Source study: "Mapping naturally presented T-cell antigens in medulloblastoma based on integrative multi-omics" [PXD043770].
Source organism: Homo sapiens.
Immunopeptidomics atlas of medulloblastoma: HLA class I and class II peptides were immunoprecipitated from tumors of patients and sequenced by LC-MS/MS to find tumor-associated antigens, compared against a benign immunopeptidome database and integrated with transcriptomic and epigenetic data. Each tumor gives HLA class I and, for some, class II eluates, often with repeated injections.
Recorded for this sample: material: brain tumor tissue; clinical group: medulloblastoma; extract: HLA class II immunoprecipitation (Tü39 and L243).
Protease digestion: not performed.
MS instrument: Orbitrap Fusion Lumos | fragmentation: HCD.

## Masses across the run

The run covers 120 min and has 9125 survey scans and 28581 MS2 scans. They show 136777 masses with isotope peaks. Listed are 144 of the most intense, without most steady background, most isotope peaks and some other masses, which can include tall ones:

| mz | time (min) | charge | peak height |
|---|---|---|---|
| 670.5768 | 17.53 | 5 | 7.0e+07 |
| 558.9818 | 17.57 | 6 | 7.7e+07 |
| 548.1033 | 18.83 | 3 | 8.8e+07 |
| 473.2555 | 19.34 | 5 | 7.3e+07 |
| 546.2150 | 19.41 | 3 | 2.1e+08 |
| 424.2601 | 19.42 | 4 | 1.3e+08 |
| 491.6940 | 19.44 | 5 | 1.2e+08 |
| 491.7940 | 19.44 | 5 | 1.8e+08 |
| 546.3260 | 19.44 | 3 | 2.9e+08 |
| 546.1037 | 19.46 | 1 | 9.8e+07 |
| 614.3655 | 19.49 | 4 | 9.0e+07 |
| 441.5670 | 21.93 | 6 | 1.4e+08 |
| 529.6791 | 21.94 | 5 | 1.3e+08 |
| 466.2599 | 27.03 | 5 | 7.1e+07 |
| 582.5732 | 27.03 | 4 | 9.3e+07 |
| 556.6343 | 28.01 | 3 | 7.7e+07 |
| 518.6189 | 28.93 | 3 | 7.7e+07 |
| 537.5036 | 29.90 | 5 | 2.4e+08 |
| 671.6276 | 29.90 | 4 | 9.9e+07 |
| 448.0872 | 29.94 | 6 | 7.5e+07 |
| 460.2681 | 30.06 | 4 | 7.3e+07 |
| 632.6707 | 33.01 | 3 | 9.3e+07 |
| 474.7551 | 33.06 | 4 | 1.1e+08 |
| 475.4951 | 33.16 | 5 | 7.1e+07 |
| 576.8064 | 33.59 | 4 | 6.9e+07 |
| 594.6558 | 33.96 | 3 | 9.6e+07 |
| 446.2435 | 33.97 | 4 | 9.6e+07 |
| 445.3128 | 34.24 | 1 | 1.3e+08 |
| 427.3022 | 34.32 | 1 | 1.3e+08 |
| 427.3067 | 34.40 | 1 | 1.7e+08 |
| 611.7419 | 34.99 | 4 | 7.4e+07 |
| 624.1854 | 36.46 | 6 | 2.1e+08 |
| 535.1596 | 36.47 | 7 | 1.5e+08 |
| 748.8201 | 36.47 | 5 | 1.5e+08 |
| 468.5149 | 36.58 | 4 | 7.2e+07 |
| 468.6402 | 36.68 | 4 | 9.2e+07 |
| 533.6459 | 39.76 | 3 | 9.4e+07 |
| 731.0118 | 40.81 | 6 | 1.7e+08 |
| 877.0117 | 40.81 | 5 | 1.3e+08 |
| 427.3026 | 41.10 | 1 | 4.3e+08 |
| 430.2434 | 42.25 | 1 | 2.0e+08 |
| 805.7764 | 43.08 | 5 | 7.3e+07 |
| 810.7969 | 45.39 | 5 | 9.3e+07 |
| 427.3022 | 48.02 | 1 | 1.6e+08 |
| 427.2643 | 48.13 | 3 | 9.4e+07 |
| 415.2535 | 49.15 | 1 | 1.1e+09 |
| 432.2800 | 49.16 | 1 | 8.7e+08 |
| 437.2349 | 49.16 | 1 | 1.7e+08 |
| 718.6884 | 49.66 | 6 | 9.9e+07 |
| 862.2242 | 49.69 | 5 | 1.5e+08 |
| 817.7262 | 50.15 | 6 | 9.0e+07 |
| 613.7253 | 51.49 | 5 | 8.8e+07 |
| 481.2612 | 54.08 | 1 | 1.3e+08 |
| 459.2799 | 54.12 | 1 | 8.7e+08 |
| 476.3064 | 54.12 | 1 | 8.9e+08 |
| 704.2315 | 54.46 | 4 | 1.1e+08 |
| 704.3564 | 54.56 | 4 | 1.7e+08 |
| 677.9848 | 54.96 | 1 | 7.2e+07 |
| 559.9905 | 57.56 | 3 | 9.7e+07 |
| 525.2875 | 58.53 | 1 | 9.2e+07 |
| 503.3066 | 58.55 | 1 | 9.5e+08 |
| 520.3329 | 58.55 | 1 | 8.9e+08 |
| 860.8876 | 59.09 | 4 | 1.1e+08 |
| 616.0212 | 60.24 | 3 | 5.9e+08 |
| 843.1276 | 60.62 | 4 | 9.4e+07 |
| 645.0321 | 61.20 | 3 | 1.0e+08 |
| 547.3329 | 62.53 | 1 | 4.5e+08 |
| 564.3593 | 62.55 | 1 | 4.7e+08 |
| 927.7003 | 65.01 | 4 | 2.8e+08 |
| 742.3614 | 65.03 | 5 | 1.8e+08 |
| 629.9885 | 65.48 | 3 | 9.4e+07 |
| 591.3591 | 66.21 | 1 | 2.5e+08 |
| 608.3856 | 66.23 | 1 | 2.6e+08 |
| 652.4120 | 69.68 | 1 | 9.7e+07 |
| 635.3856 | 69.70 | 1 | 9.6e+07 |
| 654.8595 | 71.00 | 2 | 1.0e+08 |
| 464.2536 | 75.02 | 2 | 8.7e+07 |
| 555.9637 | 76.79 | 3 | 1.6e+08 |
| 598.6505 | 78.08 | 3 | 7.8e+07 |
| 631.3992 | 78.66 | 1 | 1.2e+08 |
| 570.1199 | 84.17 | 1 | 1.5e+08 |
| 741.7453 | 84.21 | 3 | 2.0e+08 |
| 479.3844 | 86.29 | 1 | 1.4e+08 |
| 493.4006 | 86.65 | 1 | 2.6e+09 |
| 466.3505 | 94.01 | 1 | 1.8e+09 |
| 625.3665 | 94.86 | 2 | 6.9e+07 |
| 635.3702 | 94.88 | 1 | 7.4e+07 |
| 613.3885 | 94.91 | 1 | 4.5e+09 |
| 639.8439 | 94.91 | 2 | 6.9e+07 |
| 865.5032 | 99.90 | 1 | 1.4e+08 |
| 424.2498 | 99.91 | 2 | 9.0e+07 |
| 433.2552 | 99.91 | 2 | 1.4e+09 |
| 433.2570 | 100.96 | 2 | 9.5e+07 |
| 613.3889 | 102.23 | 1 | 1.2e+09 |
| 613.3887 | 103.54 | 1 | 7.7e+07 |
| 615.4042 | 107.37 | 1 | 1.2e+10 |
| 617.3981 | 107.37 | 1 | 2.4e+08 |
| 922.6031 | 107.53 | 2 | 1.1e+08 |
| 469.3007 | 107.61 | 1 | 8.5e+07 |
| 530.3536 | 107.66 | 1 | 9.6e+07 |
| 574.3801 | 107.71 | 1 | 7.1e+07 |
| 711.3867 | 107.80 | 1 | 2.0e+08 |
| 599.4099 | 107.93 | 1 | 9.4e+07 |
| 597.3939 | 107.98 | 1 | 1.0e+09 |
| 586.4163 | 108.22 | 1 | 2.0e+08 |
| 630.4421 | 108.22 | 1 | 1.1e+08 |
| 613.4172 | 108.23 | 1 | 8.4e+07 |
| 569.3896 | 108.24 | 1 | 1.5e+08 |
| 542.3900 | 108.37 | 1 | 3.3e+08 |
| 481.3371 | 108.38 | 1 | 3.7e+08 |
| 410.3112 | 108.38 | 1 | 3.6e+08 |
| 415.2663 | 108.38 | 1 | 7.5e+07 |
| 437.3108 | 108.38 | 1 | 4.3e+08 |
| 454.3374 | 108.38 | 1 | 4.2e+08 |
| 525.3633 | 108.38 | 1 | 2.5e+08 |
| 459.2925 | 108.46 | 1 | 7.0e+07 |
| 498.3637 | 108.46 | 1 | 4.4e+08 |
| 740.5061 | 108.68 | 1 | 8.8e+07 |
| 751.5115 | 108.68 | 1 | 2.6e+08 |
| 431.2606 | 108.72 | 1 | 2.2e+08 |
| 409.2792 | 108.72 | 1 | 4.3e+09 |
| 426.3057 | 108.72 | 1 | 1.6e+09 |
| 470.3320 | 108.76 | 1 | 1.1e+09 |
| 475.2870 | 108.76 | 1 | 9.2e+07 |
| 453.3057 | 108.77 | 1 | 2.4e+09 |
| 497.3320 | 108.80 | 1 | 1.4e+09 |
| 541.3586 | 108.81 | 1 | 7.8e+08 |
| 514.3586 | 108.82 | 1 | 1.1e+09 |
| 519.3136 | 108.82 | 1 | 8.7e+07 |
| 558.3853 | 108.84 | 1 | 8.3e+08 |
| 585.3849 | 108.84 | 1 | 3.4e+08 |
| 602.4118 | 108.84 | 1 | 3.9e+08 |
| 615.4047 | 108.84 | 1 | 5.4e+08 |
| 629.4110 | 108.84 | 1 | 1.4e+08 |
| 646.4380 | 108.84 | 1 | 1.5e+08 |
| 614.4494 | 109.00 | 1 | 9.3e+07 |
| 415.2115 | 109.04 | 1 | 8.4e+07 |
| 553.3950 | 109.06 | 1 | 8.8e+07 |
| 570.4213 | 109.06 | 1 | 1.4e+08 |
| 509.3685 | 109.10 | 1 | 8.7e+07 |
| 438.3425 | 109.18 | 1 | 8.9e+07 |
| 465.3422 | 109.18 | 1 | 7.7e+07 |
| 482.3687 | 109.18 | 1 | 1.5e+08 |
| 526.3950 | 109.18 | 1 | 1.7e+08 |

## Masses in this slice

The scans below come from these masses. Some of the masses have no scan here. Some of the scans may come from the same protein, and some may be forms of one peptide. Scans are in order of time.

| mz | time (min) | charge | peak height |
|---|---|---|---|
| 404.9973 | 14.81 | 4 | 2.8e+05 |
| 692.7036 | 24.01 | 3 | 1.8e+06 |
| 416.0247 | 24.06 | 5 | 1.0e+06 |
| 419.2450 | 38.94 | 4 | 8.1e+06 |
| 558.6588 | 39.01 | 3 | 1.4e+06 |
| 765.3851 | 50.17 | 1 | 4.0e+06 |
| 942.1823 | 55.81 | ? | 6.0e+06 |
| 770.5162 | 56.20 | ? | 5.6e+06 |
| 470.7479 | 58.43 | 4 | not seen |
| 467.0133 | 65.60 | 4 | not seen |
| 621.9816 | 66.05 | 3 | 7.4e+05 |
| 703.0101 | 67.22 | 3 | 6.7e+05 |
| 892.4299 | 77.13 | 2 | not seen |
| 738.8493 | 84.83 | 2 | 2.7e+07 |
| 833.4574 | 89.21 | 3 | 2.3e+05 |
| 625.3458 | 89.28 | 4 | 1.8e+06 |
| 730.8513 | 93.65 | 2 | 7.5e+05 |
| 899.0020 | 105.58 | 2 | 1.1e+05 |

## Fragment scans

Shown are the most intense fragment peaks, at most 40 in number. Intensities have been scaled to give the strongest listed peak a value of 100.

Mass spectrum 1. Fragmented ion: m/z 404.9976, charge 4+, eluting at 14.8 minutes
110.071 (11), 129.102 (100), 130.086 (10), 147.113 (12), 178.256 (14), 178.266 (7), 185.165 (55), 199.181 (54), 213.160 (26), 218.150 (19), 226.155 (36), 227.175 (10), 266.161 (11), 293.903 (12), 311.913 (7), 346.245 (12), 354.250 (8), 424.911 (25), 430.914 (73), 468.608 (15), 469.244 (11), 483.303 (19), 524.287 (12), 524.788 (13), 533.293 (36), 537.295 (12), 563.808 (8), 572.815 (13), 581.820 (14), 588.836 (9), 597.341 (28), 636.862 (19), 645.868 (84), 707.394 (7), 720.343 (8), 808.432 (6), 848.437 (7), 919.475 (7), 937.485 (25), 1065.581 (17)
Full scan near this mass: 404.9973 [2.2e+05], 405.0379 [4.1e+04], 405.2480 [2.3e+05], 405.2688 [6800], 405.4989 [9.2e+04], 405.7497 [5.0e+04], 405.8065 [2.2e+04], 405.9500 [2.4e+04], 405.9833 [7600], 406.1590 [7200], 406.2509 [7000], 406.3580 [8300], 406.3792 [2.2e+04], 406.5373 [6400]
Peak labels:
129.102	b2(2+)
130.086	y1-NH3
147.113	y1
533.293	y4
919.475	y7
Sequence: KKKKKGEKEEKEK - leaning, 80%

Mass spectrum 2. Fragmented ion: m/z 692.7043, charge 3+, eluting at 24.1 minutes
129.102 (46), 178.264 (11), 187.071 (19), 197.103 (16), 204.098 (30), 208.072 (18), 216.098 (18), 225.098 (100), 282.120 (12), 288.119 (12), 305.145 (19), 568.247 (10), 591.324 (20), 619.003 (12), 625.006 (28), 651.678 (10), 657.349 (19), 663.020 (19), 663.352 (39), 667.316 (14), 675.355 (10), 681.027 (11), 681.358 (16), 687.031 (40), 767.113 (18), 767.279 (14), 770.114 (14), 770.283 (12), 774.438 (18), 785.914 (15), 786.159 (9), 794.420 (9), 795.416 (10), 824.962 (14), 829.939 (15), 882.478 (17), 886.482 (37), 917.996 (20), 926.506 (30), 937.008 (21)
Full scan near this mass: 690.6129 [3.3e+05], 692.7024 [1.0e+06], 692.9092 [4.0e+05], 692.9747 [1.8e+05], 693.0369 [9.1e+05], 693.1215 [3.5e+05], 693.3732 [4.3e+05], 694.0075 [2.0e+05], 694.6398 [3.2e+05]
Peak labels:
187.071	y2-NH3
197.103	a2
204.098	y2
216.098	int TN
225.098	b2
282.120	b3
288.119	y3-NH3
305.145	y3
568.247	b6
667.316	b7
687.031	p-NH3(3+)
785.914	b16-NH3(2+)
794.420	b16(2+)
795.416	b8
829.939	b17(2+)
886.482	b18(2+)
917.996	y19-NH3(2+)
926.506	y19(2+)
937.008	b19(2+)
Sequence: SHGSAQVKGHGKKVADALTNA - fairly confident, 90%

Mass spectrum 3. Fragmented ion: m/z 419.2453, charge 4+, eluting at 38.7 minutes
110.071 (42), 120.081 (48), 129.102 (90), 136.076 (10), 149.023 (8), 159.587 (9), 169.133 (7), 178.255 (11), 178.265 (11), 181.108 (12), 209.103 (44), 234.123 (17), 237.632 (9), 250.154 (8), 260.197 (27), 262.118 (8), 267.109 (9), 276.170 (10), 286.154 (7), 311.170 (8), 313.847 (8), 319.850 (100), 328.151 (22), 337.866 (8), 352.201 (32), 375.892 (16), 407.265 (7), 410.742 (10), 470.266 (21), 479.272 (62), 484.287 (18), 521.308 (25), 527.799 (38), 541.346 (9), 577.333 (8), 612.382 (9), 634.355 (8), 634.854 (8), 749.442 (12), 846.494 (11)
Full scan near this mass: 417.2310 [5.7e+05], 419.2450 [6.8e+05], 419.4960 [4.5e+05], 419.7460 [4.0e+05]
Peak labels:
110.071	immonium H
120.081	immonium F
181.108	a2
209.103	b2
234.123	int NF-CO
237.632	b4(2+)
260.197	y2
262.118	int NF
276.170	int FK
311.170	int PVN
319.850	b8(3+)
328.151	b3-H2O
352.201	b9(3+)
407.265	y3
470.266	b8-H2O(2+)
479.272	b8(2+)
484.287	int LRVD
521.308	y4
527.799	b9(2+)
577.333	b10(2+)
634.355	b11(2+)
634.854	b11(2+) iso1
Sequence: HAHKLRVDPVNFKL - confident, 99%

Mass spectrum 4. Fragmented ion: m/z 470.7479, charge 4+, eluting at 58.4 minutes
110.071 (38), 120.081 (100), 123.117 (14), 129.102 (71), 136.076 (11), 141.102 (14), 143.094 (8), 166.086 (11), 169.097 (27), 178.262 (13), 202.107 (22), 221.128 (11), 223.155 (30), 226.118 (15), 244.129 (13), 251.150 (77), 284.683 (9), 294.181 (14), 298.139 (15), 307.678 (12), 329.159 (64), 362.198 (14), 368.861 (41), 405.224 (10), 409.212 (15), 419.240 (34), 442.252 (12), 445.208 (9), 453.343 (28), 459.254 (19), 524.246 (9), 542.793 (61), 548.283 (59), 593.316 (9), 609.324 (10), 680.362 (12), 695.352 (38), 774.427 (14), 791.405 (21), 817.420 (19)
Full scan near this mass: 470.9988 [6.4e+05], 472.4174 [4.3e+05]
Peak labels:
110.071	immonium H
120.081	immonium F
141.102	int PA-CO
166.086	y1
169.097	int PA
223.155	a2
244.129	int DK
251.150	b2
294.181	y2
298.139	int PAE
362.198	y10(3+)
405.224	int PAVH
409.212	y3
419.240	b4
445.208	int PAEF
542.793	y10(2+)
548.283	b5
593.316	y11(2+)
609.324	y5
680.362	y6
695.352	b6
817.420	y7
Sequence: HLPAEFTPAVHASLDKF - confident, 99%

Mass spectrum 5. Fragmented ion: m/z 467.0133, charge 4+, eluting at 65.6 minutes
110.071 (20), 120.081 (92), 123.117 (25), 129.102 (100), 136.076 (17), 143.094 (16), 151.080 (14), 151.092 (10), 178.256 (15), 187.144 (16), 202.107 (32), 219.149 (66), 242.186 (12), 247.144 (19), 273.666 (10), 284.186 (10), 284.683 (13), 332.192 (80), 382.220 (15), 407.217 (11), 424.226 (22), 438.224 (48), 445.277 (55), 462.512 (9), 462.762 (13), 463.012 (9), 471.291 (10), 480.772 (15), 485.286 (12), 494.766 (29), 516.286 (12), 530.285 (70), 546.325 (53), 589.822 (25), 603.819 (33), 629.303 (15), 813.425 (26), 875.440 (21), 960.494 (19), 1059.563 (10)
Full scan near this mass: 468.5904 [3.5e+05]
Peak labels:
110.071	immonium H
120.081	immonium F
219.149	a2
242.186	int IK
247.144	b2
273.666	y6(2+)
332.192	y4
438.224	b7(2+)
445.277	y5
462.512	p-H2O(4+)
462.762	p-NH3(4+)
463.012	p-NH3(4+) iso1
494.766	b8(2+)
530.285	b9(2+)
546.325	y6
603.819	b10(2+)
875.440	b7
1059.563	b9
Sequence: FVKEFSHIAFLTIKGAG - confident, 99%

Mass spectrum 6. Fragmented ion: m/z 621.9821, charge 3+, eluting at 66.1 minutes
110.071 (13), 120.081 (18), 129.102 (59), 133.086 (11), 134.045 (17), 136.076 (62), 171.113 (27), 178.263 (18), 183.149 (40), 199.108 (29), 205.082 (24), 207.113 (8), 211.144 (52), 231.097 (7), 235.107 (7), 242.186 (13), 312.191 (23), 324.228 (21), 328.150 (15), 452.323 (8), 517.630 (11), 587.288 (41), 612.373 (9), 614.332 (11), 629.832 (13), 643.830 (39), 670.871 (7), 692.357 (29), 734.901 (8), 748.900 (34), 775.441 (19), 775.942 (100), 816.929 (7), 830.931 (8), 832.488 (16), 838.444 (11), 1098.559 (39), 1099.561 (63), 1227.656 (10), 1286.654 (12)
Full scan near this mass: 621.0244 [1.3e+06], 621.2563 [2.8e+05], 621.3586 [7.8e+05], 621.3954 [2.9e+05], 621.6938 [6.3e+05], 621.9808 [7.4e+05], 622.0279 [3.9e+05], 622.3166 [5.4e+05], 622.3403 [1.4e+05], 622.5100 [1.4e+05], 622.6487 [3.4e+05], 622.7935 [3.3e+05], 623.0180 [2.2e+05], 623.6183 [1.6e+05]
Peak labels:
110.071	immonium H
120.081	immonium F
134.045	y1
136.076	immonium Y
205.082	y2
324.228	int IPI
587.288	b10(2+)
643.830	b11(2+)
692.357	b12(2+)
748.900	b13(2+)
1286.654	b11
Sequence: KGQYISPFHDIPIYAD - fairly confident, 90%
Looks chimeric with: TPLPLIKPYSGPRLPPD, charge 3, m/z 621.02; its peaks: b2 199.108, y2 231.097, b3 312.191, y3 328.150, y8 838.444, y10 1098.559

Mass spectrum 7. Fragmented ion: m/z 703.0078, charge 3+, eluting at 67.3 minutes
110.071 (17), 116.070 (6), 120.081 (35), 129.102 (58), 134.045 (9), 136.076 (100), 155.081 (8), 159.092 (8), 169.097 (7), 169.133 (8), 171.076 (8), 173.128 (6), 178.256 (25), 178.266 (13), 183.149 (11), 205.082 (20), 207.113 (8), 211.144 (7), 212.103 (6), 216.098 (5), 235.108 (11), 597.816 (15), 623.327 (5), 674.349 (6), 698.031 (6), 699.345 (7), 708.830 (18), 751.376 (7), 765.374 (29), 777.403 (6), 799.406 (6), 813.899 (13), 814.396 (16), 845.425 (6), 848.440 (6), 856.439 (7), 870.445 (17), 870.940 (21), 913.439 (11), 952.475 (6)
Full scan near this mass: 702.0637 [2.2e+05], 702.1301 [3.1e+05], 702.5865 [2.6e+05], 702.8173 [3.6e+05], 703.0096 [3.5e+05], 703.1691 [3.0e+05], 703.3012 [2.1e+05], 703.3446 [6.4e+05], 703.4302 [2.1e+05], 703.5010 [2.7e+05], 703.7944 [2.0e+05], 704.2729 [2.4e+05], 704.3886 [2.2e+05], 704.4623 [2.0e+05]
Relative to scan 6, this peptide measures about 243.08 Da heavier. Shared peaks include scan 6's y1 and y2. Shifted by that mass, divided by the ion's charge: that scan's b10(2+) to 708.830 (b12(2+) here), b11(2+) to 765.374 (b13(2+) here), b12(2+) to 813.899 (b14(2+) here), b13(2+) to 870.445 (b15(2+) here).
Peak labels:
110.071	immonium H
120.081	immonium F
134.045	y1
136.076	immonium Y
183.149	int IP-CO
205.082	y2
207.113	int YA-CO
211.144	int IP
216.098	a2
235.108	int YA
708.830	b12(2+)
765.374	b13(2+)
813.899	b14(2+)
814.396	b14(2+) iso1
870.445	b15(2+)
870.940	b15(2+) iso1
Sequence: NEKGQYISPFHDIPIYAD - fairly confident, 90%

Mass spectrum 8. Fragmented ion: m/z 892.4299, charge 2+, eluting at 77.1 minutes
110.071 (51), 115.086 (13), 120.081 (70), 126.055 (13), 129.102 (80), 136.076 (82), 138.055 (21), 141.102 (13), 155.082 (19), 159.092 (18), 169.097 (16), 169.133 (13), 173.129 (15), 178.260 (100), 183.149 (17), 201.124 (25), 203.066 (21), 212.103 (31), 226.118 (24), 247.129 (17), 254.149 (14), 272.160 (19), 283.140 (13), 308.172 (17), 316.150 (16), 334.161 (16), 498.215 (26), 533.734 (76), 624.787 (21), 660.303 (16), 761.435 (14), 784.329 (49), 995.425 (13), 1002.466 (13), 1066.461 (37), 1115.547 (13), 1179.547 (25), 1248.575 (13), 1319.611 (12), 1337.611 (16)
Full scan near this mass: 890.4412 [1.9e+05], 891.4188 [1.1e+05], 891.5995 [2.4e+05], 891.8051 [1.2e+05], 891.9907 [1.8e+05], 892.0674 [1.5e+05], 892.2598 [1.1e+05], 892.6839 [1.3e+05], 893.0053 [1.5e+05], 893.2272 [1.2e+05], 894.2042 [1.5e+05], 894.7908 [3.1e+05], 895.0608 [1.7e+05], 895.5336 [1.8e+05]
Peak labels:
110.071	immonium H
247.129	y2
254.149	int ALS-H2O
272.160	int ALS
283.140	int PNA
308.172	b3
316.150	y3-H2O
334.161	y3
498.215	b9(2+)
533.734	b10(2+)
624.787	b12-H2O(2+)
660.303	b13-H2O(2+)
784.329	b7
995.425	b9
1002.466	b10-CH4SO
1066.461	b10
1115.547	b11-CH4SO
1179.547	b11
1248.575	b12-H2O
1319.611	b13-H2O
1337.611	b13
Sequence: VAHVDDM[Oxidation]PNALSALSDL - confident, 99%

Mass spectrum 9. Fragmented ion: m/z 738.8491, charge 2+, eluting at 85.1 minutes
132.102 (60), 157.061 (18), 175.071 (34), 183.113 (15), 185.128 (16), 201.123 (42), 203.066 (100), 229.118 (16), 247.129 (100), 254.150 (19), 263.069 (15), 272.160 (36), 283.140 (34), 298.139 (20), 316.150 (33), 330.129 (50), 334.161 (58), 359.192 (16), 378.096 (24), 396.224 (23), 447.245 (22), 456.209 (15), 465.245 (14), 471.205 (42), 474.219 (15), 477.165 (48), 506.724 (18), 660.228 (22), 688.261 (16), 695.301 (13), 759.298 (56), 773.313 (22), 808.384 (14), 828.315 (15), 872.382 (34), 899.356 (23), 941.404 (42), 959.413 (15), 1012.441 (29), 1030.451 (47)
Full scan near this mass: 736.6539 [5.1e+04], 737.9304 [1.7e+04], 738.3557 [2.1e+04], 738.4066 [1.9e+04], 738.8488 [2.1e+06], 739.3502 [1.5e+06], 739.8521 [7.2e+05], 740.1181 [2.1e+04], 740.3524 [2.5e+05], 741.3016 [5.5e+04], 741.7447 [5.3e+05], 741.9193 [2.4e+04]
Relative to scan 8, this peptide measures about 307.16 Da lighter. The peaks in common include scan 8's y2 and y3. Shifted by that mass: scan 8's b7 to 477.165 (b4 here), b9 to 688.261 (b6 here), b10 to 759.298 (b7 here), b11 to 872.382 (b8 here), b13 to 1030.451 (b10 here).
Peak labels:
132.102	y1
175.071	int SD-CO
183.113	int LS-H2O
185.128	int AL
201.123	int LS
203.066	int SD
229.118	y2-H2O
247.129	y2
254.150	int ALS-H2O
263.069	int DM[Oxidation]
272.160	int ALS
283.140	int PNA
316.150	y3-H2O
330.129	b3
334.161	y3
359.192	int SALS
378.096	int DDM[Oxidation]
396.224	int PNAL
447.245	y4
477.165	b4
688.261	b6
695.301	b7-CH4SO
759.298	b7
808.384	b8-CH4SO
872.382	b8
941.404	b9-H2O
959.413	b9
1012.441	b10-H2O
1030.451	b10
Sequence: VDDM[Oxidation]PNALSALSDL - confident, 99%

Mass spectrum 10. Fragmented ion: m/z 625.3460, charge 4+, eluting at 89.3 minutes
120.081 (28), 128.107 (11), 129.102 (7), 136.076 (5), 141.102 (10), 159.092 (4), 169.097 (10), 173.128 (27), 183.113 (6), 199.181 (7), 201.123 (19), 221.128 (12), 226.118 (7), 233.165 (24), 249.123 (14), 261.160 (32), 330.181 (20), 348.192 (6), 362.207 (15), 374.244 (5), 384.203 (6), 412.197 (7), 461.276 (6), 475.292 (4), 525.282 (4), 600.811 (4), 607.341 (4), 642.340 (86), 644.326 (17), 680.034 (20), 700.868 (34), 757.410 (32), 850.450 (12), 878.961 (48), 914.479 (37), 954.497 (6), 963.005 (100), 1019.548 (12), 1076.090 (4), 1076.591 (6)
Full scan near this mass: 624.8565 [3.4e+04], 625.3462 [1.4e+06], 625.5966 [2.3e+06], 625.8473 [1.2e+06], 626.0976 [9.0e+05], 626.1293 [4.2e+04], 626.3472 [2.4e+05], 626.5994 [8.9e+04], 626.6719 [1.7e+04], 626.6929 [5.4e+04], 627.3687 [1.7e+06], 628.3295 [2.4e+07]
Peak labels:
120.081	immonium F
136.076	immonium Y
141.102	int PA-CO
159.092	immonium W
169.097	int PA
173.128	a2
183.113	b2-H2O
201.123	b2
221.128	int TF-CO
226.118	int PAG
233.165	int FL-CO
249.123	int TF
261.160	int FL
330.181	b3-H2O
348.192	b3
362.207	int TFL
374.244	int FLL
412.197	int PAGW
461.276	b4
475.292	int TFLL
525.282	int PAGWI
600.811	y9(2+)
642.340	y16(3+)
644.326	y10(2+)
680.034	y17(3+)
700.868	y11(2+)
757.410	y12(2+)
850.450	y13(2+)
878.961	y14(2+)
914.479	y15(2+)
954.497	y16-NH3(2+)
963.005	y16(2+)
1019.548	y17(2+)
1076.090	y18(2+)
1076.591	y18(2+) iso1
Sequence: VTFLLPAGWILSHLETYRRPE - confident, 99%

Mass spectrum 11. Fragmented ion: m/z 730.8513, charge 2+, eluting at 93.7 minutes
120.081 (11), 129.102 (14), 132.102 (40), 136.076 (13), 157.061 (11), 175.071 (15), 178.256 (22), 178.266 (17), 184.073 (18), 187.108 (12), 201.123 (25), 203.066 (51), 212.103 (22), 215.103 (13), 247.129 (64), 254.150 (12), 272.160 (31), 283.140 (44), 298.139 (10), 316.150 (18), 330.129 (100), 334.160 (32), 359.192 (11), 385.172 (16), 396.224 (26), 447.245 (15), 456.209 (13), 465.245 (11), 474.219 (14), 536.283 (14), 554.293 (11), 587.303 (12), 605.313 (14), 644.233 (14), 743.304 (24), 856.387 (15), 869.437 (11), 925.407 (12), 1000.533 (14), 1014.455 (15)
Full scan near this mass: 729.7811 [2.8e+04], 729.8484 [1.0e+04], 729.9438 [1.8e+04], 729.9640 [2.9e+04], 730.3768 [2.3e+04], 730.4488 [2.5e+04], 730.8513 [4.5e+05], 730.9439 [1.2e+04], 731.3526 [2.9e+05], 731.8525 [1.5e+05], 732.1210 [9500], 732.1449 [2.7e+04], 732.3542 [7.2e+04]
Relative to scan 9, this peptide measures about 16.00 Da lighter. Shared peaks include that scan's b3, y1, y2, y3 and y4. Shifted by that mass: scan 9's b7 to 743.304, b8 to 856.387, b10 to 1014.455.
Peak labels:
132.102	y1
175.071	int SD-CO
187.108	a2
201.123	int LS
203.066	int SD
212.103	int PN
215.103	b2
247.129	y2
254.150	int ALS-H2O
272.160	int ALS
283.140	int PNA
316.150	y3-H2O
330.129	b3
334.160	y3
359.192	int SALS
396.224	int PNAL
447.245	y4
554.293	int PNALSA
587.303	y6-H2O
605.313	y6
743.304	b7
856.387	b8
925.407	b9-H2O
1000.533	y10
1014.455	b10
Sequence: VDDMPNALSALSDL - confident, 99%

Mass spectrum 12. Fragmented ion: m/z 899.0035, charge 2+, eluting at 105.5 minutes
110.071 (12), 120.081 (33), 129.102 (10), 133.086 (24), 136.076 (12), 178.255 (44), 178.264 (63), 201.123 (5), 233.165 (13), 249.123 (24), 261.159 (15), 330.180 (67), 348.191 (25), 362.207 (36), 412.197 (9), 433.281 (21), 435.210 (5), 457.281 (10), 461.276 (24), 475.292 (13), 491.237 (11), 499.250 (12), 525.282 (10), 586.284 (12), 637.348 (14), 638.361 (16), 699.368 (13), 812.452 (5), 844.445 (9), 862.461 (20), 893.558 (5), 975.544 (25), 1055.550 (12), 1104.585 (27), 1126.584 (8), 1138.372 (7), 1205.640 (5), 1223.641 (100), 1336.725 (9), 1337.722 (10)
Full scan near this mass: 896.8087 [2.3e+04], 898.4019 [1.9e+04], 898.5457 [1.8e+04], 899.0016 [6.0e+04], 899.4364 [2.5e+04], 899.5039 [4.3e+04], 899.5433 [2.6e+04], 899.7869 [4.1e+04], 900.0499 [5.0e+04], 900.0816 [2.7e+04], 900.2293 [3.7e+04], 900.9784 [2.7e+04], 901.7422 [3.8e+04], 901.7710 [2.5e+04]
Compared with scan 10, this peptide measures about 701.36 Da lighter. Shared peaks include scan 10's b2, b3 and b4.
Peak labels:
110.071	immonium H
120.081	immonium F
201.123	b2
233.165	int FL-CO
249.123	int TF
261.159	int FL
330.180	b3-H2O
348.191	b3
362.207	int TFL
412.197	int PAGW
433.281	a4
461.276	b4
475.292	int TFLL
499.250	y4
525.282	int PAGWI
586.284	y5
638.361	int PAGWIL
699.368	y6
812.452	y7
1055.550	y9
1126.584	y10
1205.640	y11-H2O
1223.641	y11
1336.725	y12
1337.722	y12 iso1
Sequence: VTFLLPAGWILSHLET - confident, 99%

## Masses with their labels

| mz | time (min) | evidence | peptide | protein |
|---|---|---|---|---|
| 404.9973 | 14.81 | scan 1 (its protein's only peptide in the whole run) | KKKKKGEKEEKEK (uncertain) | EIF5B, if the peptide is right (rests on one peptide) |
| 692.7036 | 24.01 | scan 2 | SHGSAQVKGHGKKVADALTNA | HBA1 (or a close relative) |
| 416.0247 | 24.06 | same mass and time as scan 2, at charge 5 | SHGSAQVKGHGKKVADALTNA | HBA1 (or a close relative) |
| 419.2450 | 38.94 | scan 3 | HAHKLRVDPVNFKL | HBA1 (or a close relative) |
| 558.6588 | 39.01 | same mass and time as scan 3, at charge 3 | HAHKLRVDPVNFKL | HBA1 (or a close relative) |
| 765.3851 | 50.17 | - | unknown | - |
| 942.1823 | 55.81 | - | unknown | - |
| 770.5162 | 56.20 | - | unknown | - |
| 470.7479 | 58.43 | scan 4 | HLPAEFTPAVHASLDKF | HBA1 (or a close relative) |
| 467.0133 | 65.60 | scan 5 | FVKEFSHIAFLTIKGAG | CTSA |
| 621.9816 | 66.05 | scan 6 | KGQYISPFHDIPIYAD | PPA1 |
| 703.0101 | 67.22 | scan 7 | NEKGQYISPFHDIPIYAD | PPA1 |
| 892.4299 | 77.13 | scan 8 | VAHVDDM[Oxidation]PNALSALSDL | HBA1 (or a close relative) |
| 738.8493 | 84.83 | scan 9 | VDDM[Oxidation]PNALSALSDL | HBA1 (or a close relative) |
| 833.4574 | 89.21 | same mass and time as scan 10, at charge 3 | VTFLLPAGWILSHLETYRRPE | COX8A |
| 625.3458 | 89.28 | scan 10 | VTFLLPAGWILSHLETYRRPE | COX8A |
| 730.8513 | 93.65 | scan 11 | VDDMPNALSALSDL | HBA1 (or a close relative) |
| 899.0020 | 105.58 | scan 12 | VTFLLPAGWILSHLET | COX8A |

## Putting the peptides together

- Scans 2, 3, 4, 8, 9 and 11: 5 peptides of Hemoglobin subunit alpha (HBA1, P69905). These scans cover residues 50-101 and 113-129 of its 142 residues.
- Scans 6 and 7: 2 peptides of Inorganic pyrophosphatase (PPA1, Q15181). These scans cover residues 23-40 of its 289 residues.
- Scans 10 and 12: 2 peptides of Cytochrome c oxidase subunit 8A, mitochondrial (COX8A, P10176). These scans cover residues 49-69 of its 69 residues.